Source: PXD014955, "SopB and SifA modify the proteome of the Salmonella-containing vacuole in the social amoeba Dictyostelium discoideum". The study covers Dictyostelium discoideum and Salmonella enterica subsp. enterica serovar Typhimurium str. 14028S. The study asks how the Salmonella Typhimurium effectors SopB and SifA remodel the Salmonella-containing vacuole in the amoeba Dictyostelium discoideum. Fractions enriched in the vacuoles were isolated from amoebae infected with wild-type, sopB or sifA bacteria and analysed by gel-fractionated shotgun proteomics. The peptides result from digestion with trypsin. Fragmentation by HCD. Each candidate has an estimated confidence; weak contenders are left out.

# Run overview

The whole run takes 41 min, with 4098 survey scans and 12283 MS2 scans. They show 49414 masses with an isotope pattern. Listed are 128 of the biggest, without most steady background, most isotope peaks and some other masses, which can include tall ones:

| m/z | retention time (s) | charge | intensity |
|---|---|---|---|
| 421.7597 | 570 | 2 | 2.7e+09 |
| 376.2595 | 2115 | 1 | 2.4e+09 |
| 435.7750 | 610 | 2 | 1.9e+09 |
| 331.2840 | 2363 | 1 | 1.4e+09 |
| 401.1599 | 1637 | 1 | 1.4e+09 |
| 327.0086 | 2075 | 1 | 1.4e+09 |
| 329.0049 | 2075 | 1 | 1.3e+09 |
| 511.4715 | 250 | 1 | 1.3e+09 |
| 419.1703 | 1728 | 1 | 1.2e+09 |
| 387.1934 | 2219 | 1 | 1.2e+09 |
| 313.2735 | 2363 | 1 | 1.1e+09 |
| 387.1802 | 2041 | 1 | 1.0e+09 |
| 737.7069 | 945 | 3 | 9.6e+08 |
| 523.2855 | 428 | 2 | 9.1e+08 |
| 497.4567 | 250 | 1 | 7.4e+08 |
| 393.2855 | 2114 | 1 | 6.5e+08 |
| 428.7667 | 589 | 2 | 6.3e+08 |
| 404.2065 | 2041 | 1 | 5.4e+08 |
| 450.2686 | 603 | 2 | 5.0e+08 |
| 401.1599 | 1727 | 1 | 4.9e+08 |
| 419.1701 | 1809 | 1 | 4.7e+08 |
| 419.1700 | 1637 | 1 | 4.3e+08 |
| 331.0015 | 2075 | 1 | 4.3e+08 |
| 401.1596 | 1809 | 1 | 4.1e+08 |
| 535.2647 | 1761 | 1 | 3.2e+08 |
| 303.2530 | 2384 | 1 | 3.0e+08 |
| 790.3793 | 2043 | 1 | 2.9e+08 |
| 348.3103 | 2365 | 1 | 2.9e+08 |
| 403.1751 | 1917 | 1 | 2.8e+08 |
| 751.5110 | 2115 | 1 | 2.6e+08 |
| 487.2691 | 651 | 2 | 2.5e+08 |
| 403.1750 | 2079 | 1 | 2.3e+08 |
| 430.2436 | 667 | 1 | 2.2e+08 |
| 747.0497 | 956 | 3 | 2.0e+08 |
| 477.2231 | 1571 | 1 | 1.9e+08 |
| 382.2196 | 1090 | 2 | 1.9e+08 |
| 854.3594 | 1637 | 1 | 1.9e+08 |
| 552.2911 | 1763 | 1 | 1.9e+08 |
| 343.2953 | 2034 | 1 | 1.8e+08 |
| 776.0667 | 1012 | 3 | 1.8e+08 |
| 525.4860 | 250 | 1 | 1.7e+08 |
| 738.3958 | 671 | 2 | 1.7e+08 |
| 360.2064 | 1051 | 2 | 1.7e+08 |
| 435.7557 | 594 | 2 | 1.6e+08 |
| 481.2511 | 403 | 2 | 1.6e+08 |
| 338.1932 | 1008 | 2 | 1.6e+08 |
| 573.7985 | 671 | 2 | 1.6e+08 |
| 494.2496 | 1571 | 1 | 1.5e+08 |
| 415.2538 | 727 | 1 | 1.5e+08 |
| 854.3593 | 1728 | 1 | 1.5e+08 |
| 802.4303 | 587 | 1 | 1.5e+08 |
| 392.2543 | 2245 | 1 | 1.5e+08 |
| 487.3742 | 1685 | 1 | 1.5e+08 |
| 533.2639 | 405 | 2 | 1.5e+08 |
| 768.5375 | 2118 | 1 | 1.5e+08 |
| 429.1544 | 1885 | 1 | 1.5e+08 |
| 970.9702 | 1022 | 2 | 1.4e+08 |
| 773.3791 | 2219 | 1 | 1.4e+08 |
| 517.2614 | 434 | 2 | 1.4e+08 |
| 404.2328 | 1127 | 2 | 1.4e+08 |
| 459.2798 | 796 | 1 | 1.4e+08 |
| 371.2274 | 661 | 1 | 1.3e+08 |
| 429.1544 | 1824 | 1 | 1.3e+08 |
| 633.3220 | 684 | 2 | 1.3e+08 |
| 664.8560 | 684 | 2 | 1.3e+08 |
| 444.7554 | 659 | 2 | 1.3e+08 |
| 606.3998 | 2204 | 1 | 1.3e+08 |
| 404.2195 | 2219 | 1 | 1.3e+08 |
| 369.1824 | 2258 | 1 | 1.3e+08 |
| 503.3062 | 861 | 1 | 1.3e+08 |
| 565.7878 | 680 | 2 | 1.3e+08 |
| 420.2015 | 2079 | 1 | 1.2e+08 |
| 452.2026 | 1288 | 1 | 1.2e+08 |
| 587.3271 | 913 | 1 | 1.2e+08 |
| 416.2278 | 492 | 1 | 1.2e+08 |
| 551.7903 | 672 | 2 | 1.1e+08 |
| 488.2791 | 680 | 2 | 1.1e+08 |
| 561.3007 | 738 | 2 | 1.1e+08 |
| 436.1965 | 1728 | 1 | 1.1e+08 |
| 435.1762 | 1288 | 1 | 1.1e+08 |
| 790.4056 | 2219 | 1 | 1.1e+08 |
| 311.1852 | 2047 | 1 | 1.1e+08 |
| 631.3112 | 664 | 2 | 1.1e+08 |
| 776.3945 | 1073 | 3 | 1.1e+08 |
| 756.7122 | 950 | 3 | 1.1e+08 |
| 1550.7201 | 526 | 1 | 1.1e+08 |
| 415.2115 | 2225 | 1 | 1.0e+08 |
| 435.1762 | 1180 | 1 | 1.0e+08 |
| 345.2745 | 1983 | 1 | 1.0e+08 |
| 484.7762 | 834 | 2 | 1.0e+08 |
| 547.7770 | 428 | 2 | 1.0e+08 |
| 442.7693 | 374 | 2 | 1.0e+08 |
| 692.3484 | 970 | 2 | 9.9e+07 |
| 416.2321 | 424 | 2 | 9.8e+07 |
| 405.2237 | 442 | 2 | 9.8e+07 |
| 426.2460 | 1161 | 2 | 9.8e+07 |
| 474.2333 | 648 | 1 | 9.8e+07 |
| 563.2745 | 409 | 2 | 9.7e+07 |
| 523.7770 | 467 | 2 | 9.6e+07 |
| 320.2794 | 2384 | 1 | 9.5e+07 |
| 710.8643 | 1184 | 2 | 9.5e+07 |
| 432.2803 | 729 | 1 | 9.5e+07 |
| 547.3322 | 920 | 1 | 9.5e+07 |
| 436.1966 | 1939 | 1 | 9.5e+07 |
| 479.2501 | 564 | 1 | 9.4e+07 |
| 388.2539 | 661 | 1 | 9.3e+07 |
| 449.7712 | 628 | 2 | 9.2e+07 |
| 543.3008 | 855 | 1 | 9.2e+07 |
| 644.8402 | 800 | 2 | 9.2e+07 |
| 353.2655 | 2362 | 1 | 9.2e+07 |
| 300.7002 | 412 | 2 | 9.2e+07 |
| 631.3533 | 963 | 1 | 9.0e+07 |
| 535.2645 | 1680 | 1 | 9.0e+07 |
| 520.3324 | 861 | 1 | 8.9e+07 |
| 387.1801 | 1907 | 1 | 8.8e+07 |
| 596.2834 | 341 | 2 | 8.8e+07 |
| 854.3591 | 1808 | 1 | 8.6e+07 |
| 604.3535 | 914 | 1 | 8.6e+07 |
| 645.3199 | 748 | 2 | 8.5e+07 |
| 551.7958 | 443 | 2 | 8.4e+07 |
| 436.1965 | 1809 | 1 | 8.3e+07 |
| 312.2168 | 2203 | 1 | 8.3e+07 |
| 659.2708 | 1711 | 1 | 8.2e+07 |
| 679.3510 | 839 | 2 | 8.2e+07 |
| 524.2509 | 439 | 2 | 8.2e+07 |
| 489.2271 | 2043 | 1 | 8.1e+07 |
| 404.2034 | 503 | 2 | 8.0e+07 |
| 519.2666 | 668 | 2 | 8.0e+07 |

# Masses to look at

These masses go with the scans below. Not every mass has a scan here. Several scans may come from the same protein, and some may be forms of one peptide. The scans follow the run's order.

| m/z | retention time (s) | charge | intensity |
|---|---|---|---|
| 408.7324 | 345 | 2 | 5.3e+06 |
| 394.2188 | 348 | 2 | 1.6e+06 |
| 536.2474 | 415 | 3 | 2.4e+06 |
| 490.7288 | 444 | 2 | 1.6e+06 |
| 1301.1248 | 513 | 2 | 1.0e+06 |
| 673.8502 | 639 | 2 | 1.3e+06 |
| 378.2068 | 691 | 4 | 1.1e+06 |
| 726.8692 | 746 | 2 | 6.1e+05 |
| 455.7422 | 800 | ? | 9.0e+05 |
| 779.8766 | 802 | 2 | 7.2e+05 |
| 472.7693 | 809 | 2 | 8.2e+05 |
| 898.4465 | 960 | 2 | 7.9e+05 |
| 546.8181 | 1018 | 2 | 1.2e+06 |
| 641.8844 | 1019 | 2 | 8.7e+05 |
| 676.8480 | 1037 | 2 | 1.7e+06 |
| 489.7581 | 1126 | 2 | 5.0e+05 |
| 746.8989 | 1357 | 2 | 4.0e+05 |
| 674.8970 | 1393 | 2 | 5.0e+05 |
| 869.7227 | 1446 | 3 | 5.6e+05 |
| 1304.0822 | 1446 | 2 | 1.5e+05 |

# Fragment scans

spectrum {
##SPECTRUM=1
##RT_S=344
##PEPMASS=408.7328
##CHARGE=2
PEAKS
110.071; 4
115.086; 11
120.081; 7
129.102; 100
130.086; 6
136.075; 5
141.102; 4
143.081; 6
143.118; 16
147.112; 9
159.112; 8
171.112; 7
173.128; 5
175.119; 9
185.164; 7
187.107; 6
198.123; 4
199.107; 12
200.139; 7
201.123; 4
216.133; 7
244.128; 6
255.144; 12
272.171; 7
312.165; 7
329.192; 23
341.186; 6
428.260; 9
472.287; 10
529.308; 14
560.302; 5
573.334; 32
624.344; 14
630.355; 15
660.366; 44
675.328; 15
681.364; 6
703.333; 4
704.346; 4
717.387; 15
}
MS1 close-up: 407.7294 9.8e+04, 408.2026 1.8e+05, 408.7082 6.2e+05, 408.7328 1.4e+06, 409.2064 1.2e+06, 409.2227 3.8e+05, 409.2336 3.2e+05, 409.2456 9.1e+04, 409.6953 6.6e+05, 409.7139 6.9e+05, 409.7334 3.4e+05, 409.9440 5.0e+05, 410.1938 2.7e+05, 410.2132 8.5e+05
Top candidate: SISGSPLR 40%; KADQNLK 25%
Different peptides fit this precursor.
Labelled peaks for the first candidate:
175.119  y1
472.287  y4
529.308  y5
201.123  b2
624.344  b7-H2O
173.128  a2

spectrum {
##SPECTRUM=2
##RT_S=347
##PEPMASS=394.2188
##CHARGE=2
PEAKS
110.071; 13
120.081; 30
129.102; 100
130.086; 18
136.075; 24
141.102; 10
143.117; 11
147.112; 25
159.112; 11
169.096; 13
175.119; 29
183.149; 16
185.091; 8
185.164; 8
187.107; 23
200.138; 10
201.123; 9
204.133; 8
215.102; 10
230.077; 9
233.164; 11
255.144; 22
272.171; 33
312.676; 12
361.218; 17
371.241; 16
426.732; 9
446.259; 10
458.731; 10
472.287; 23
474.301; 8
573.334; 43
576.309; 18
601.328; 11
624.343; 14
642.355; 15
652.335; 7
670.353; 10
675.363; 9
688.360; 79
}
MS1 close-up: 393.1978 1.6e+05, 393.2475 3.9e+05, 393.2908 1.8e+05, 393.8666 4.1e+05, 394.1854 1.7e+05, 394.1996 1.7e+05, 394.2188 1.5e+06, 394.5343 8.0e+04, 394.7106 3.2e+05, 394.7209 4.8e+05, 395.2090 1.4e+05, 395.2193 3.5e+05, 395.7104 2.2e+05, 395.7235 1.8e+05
Top candidate: VDLAANGK 35%; VGDEIVR 20%
Different peptides fit this precursor.
Labelled peaks for the first candidate:
147.112  y1
204.133  y2
573.334  y6
688.360  y7
215.102  b2
129.102  y1-H2O
130.086  y1-NH3
670.353  y7-H2O
187.107  a2

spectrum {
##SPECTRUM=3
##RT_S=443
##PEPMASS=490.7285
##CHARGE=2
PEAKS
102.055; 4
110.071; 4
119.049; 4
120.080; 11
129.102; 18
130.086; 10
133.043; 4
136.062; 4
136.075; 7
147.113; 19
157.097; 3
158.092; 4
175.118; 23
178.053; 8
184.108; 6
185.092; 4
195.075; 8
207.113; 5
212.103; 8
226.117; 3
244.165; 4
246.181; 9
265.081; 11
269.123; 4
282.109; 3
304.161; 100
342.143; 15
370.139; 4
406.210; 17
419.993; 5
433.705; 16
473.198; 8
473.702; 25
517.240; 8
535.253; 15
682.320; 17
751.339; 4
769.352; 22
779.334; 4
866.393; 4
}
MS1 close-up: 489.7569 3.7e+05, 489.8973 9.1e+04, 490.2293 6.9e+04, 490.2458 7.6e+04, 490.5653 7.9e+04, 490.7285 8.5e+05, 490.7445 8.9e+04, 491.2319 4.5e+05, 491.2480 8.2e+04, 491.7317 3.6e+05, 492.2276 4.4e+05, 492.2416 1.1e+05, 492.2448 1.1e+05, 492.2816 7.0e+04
Top candidate: NPSFEC(cam)VK 99%
Labelled peaks:
147.113  y1
246.181  y2
406.210  y3
535.253  y4
682.320  y5
769.352  y6
433.705  y7^2+
212.103  b2
129.102  y1-H2O
130.086  y1-NH3
517.240  y4-H2O
751.339  y6-H2O
195.075  b2-NH3
282.109  b3-NH3
184.108  a2
102.055  immonium E
120.080  immonium F
133.043  immonium C(cam)

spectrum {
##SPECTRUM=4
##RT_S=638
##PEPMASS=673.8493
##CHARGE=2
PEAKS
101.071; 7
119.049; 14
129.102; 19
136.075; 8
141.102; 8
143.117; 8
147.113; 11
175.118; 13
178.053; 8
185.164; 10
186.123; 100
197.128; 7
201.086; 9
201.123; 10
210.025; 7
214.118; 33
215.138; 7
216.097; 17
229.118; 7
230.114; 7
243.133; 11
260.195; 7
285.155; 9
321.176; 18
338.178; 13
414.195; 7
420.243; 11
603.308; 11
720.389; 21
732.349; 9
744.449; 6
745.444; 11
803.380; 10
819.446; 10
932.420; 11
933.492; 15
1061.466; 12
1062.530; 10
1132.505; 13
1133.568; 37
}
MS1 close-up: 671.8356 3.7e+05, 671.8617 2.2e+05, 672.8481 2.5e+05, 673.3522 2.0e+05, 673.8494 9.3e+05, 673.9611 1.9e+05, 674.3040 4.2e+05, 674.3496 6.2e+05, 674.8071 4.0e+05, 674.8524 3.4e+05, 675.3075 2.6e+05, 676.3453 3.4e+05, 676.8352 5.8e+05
Top candidate: (cam)-GVAENVSNVVSSK 65%
Labelled peaks:
147.113  y1
321.176  y3
420.243  y4
720.389  y7
819.446  y8
933.492  y9
1062.530  y10
1133.568  y11
214.118  b2
285.155  b3
414.195  b4
129.102  y1-H2O
186.123  a2
201.086  AE internal

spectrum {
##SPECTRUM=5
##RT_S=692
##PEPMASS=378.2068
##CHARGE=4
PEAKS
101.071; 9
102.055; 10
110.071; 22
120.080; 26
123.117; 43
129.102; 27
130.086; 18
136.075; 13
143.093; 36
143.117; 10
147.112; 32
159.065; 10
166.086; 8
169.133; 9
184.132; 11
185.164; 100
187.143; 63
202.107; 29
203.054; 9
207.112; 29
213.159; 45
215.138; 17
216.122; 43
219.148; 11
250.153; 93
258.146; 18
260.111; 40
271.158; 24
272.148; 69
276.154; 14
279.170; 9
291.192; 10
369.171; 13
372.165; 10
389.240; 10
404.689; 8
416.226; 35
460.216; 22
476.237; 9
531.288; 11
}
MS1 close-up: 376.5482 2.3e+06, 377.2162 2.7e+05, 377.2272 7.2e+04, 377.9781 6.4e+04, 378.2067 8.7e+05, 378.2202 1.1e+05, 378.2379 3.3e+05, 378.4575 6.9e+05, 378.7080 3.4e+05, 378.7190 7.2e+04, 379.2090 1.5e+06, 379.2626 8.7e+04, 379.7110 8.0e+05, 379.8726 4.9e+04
Top candidate: TLSFHIHDAVIEK 99%
Labelled peaks:
147.112  y1
276.154  y2
389.240  y3
531.288  y9^2+
215.138  b2
476.237  b8^2+
129.102  y1-H2O
130.086  y1-NH3
258.146  y2-H2O
187.143  a2
372.165  SFH internal
102.055  immonium E
110.071  immonium H
120.080  immonium F

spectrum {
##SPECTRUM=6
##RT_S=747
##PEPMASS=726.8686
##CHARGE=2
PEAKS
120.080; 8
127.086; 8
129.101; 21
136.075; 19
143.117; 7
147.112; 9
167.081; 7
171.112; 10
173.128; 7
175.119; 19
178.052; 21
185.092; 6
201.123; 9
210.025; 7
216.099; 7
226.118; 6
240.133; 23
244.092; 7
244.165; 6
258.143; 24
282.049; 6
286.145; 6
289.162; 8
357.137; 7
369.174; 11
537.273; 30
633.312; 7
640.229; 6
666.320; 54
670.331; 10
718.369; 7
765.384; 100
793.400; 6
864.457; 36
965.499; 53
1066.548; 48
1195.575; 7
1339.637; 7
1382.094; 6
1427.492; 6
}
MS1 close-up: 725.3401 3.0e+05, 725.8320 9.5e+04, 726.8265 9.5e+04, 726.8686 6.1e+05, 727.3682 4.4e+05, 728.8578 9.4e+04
Top candidate: LGSETTVVEFTNR 99%
Labelled peaks:
175.119  y1
289.162  y2
537.273  y4
666.320  y5
765.384  y6
864.457  y7
965.499  y8
1066.548  y9
1195.575  y10
1339.637  y12
670.331  y12^2+
171.112  b2
258.143  b3
633.312  y11-NH3^2+
240.133  b3-H2O
369.174  b4-H2O
143.117  a2
718.369  parent-NH3^2+
173.128  TV-CO internal
201.123  TV internal
216.099  TN internal
120.080  immonium F

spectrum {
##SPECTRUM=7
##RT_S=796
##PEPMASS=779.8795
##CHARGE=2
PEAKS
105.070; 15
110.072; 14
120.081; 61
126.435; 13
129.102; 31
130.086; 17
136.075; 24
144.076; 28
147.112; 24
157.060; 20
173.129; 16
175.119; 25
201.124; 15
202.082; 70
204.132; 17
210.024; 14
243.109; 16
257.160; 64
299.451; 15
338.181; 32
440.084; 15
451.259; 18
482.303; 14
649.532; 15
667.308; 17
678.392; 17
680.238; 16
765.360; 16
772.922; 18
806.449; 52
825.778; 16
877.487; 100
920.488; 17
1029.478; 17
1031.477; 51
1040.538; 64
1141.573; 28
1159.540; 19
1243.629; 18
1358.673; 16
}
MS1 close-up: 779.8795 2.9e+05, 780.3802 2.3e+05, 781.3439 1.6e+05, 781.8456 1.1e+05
Top candidate: NSDTTYAQNLIYR 99%
Labelled peaks:
175.119  y1
338.181  y2
678.392  y5
806.449  y6
877.487  y7
202.082  b2
136.075  immonium Y

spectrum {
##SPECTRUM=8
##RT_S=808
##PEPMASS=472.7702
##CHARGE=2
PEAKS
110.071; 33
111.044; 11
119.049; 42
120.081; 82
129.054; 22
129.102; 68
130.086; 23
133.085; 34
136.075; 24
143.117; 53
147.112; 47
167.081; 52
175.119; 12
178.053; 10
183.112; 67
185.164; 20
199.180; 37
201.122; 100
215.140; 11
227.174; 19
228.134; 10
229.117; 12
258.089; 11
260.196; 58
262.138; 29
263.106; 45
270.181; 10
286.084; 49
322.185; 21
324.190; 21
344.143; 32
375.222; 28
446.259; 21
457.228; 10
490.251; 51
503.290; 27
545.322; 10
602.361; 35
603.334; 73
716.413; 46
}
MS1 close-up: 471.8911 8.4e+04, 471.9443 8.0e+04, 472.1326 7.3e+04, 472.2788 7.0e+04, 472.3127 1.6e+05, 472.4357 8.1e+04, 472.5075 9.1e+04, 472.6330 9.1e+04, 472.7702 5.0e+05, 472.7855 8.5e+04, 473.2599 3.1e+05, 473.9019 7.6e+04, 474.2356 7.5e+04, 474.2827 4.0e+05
Top candidate: EVLLDDLK 95%
Labelled peaks:
147.112  y1
260.196  y2
375.222  y3
490.251  y4
603.334  y5
716.413  y6
229.117  b2
129.102  y1-H2O
130.086  y1-NH3
324.190  b3-H2O
201.122  a2
344.143  LDD internal
457.228  LLDD internal

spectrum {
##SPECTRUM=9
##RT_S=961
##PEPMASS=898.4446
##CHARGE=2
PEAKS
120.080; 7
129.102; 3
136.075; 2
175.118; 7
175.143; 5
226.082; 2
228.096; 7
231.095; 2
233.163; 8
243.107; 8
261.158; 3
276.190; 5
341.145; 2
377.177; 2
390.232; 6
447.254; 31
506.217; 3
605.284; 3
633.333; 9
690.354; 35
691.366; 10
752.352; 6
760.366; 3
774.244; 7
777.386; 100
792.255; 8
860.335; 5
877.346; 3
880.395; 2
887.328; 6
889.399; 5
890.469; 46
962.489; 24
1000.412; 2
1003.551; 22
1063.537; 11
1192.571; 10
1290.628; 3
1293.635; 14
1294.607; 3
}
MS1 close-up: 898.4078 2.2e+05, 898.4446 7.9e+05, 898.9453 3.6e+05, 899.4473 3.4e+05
Top candidate: IFNQTETPIFVESDR 99%
Labelled peaks:
175.118  y1
377.177  y3
506.217  y4
605.284  y5
752.352  y6
962.489  y8
1063.537  y9
1192.571  y10
1293.635  y11
261.158  b2
233.163  a2
120.080  immonium F

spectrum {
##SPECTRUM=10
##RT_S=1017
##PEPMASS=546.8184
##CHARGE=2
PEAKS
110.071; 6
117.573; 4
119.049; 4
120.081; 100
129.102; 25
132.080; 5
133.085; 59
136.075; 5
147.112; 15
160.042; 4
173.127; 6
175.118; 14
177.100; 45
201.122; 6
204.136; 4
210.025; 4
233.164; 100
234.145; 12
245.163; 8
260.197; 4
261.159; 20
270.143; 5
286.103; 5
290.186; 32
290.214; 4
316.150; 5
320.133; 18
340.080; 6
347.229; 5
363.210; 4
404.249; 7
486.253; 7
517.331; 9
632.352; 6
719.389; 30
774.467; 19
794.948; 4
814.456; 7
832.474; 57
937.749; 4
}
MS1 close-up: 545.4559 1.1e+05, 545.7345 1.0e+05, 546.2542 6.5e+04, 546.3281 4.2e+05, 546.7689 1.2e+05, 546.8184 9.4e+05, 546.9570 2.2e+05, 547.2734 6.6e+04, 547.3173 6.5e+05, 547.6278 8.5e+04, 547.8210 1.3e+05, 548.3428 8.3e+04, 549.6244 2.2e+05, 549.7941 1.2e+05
Top candidate: FIISDLGLSK 99%
Labelled peaks:
147.112  y1
234.145  y2
347.229  y3
404.249  y4
517.331  y5
632.352  y6
719.389  y7
832.474  y8
261.159  b2
129.102  y1-H2O
814.456  y8-H2O
233.164  a2
173.127  IS-CO internal
201.122  IS internal
316.150  ISD internal
120.081  immonium F

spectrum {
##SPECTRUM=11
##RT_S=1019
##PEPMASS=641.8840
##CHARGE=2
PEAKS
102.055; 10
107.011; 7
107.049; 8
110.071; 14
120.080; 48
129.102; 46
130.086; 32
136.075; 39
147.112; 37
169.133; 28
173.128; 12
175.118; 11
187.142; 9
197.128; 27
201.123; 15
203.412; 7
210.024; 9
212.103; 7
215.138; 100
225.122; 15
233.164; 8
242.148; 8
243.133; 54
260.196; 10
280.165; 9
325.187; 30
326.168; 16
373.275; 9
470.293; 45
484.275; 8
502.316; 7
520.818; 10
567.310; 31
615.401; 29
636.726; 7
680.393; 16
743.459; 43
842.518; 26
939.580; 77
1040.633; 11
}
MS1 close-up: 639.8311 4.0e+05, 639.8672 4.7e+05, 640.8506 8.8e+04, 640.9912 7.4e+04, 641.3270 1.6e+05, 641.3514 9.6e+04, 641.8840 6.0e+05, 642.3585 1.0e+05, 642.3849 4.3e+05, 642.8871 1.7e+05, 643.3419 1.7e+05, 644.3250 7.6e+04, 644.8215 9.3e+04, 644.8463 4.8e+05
Top candidate: ELTPVQIEILK 99%
Labelled peaks:
147.112  y1
260.196  y2
373.275  y3
502.316  y4
615.401  y5
743.459  y6
842.518  y7
939.580  y8
470.293  y8^2+
1040.633  y9
520.818  y9^2+
243.133  b2
129.102  y1-H2O
130.086  y1-NH3
225.122  b2-H2O
326.168  b3-H2O
102.055  a1
215.138  a2
169.133  PV-CO internal
197.128  PV internal
242.148  QI internal
325.187  PVQ internal
484.275  QIEI internal
567.310  PVQIE internal
680.393  PVQIEI internal

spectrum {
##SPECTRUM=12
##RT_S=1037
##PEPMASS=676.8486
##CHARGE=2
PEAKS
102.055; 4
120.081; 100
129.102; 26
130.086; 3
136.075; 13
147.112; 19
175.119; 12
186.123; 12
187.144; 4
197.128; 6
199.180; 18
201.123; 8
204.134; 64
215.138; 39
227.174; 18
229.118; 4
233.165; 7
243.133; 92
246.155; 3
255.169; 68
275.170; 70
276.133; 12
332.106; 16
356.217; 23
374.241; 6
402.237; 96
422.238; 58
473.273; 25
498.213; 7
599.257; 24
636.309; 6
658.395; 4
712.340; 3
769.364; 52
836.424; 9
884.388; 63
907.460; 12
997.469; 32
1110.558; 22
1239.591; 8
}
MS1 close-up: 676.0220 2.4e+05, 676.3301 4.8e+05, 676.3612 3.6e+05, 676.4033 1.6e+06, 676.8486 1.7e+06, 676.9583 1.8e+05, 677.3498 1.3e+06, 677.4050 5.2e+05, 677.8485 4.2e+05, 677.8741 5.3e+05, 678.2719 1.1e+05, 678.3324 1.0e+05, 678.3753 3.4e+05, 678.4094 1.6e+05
Top candidate: IELLDGITC(cam)YR 99%
Labelled peaks:
175.119  y1
498.213  y3
599.257  y4
712.340  y5
769.364  y6
884.388  y7
997.469  y8
1110.558  y9
1239.591  y10
243.133  b2
356.217  b3
215.138  a2
102.055  immonium E
136.075  immonium Y

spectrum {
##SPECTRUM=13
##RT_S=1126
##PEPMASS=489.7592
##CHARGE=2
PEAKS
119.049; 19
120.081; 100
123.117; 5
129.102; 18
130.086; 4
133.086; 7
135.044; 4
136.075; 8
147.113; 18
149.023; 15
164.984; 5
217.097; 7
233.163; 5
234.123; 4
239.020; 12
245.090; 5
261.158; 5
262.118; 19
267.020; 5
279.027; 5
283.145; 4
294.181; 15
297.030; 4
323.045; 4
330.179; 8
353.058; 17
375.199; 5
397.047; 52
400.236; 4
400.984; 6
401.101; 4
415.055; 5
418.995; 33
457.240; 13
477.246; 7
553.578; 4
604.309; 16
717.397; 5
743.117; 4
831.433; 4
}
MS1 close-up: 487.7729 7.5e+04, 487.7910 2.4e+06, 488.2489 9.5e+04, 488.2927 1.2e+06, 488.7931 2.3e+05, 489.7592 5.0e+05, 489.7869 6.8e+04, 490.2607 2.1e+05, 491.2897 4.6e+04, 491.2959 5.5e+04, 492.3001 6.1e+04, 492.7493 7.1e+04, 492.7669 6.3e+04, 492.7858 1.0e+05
Top candidate: FNLFYFK 99%
Labelled peaks:
147.113  y1
294.181  y2
457.240  y3
604.309  y4
717.397  y5
831.433  y6
262.118  b2
375.199  b3
129.102  y1-H2O
130.086  y1-NH3
245.090  b2-NH3
234.123  a2
233.163  LF-CO internal
261.158  LF internal
120.081  immonium F
136.075  immonium Y

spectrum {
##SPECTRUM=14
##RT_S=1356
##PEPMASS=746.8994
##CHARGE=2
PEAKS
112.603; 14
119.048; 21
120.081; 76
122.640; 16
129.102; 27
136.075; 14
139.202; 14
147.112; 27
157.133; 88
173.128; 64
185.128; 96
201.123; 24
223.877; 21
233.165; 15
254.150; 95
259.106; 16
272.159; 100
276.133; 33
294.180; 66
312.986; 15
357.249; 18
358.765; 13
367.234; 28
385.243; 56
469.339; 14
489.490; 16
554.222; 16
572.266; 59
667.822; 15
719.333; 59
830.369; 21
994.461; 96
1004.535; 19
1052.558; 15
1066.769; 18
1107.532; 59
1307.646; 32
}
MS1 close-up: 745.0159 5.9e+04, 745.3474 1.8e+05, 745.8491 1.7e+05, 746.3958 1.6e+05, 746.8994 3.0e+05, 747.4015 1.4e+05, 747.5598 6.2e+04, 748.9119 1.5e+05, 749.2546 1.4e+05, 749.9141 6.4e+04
Top candidate: IASILFQFYDFK with an M+1 precursor 99%
Labelled peaks:
147.112  y1
294.180  y2
572.266  y4
719.333  y5
994.461  y7
1107.532  y8
1307.646  y10
185.128  b2
272.159  b3
385.243  b4
129.102  y1-H2O
830.369  y6-NH3
254.150  b3-H2O
367.234  b4-H2O
157.133  a2
357.249  a4
173.128  SI-CO internal
201.123  SI internal
276.133  FQ internal
554.222  QFYD internal
120.081  immonium F
136.075  immonium Y

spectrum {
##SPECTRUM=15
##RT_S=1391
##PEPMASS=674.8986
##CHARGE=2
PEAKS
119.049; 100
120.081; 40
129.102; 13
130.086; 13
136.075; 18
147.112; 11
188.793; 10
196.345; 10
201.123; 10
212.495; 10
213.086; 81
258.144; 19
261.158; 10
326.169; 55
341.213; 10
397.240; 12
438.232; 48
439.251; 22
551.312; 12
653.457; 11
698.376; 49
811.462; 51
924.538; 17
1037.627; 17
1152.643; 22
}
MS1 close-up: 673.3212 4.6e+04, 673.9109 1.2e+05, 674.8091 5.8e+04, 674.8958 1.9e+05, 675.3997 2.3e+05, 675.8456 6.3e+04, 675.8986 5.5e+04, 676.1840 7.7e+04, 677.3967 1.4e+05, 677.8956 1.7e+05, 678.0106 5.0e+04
Top candidate: VPDLLLFLYQK 99%
Labelled peaks:
147.112  y1
438.232  y3
551.312  y4
698.376  y5
811.462  y6
924.538  y7
1037.627  y8
1152.643  y9
129.102  y1-H2O
130.086  y1-NH3
258.144  y2-NH3
213.086  PD internal
261.158  LF internal
326.169  PDL internal
439.251  PDLL internal
120.081  immonium F
136.075  immonium Y

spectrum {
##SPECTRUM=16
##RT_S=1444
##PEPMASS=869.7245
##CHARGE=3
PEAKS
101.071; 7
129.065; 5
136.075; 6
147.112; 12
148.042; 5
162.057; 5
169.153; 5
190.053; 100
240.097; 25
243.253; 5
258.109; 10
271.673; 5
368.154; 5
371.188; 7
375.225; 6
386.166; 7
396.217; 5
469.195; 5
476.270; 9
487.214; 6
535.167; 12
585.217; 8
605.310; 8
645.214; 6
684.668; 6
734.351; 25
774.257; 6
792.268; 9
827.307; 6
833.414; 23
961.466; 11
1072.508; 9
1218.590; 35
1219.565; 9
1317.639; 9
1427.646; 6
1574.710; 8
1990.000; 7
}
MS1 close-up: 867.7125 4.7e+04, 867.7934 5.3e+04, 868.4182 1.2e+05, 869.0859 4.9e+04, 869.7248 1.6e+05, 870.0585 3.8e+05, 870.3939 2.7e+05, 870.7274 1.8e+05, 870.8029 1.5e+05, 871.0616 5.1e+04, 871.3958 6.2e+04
Top candidate: (ac)-M(ox)EDTQEQIEQVEQQVEETVEK 99%
Labelled peaks:
147.112  y1
375.225  y3
476.270  y4
605.310  y5
734.351  y6
833.414  y7
961.466  y8
1218.590  y10
1317.639  y11
190.053  b1
535.167  b4
792.268  b6
1072.508  y9-NH3
645.214  b5-H2O
774.257  b6-H2O
162.057  a1
240.097  QE-H2O internal
258.109  QE internal
368.154  QEQ-H2O internal
371.188  EQI internal
386.166  QEQ internal
487.214  TQEQ internal
101.071  immonium Q

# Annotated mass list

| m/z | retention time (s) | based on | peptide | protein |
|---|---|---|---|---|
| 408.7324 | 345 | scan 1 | SISGSPLR (only a guess) | - |
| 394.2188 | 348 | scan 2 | VDLAANGK (only a guess) | - |
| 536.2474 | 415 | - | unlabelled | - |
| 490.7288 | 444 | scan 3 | NPSFEC(cam)VK | rtnlc |
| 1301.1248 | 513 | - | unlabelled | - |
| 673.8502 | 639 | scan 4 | (cam)-GVAENVSNVVSSK (uncertain) | rtnlc, if the peptide is right |
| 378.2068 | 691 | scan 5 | TLSFHIHDAVIEK | rtnlc |
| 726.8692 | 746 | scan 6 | LGSETTVVEFTNR | lpd |
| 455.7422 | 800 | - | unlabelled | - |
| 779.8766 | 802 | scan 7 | NSDTTYAQNLIYR | AAA+ ATPase, core domain-containing protein (Q557G6) |
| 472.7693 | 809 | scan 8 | EVLLDDLK | irlD |
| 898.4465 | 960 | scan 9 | IFNQTETPIFVESDR | wdr3 |
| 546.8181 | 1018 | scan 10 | FIISDLGLSK | irlD (or a close relative) |
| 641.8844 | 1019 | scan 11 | ELTPVQIEILK | BRCT domain-containing protein (Q54D26) |
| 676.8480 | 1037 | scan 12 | IELLDGITC(cam)YR | rpl9 |
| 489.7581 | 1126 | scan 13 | FNLFYFK | BRCT domain-containing protein (Q54D26) |
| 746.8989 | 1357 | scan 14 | IASILFQFYDFK with an M+1 precursor | irlD |
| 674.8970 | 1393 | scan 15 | VPDLLLFLYQK | irlD (or a close relative) |
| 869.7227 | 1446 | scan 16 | (ac)-M(ox)EDTQEQIEQVEQQVEETVEK | rtnlc |
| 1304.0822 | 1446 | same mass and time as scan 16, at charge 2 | (ac)-M(ox)EDTQEQIEQVEQQVEETVEK | rtnlc |

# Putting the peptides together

- Scans 3, 5 and 16: 3 peptides of Reticulon-like protein (rtnlc, Q54CA6). These scans cover residues 1-21, 115-122 and 198-210 of its 316 residues. Scan 4 may belong here too.
- Scans 8, 10, 14 and 15: 4 peptides of Probable serine/threonine-protein kinase irlD (irlD, Q55DJ9). These scans cover residues 253-260, 518-529, 1207-1216 and 1476-1486 of its 1505 residues. 2 of the peptides could also come from a close relative.
- Scans 11 and 13: 2 peptides of BRCT domain-containing protein (DDB_G0292714, Q54D26). These scans cover residues 311-317 and 639-649 of its 1481 residues.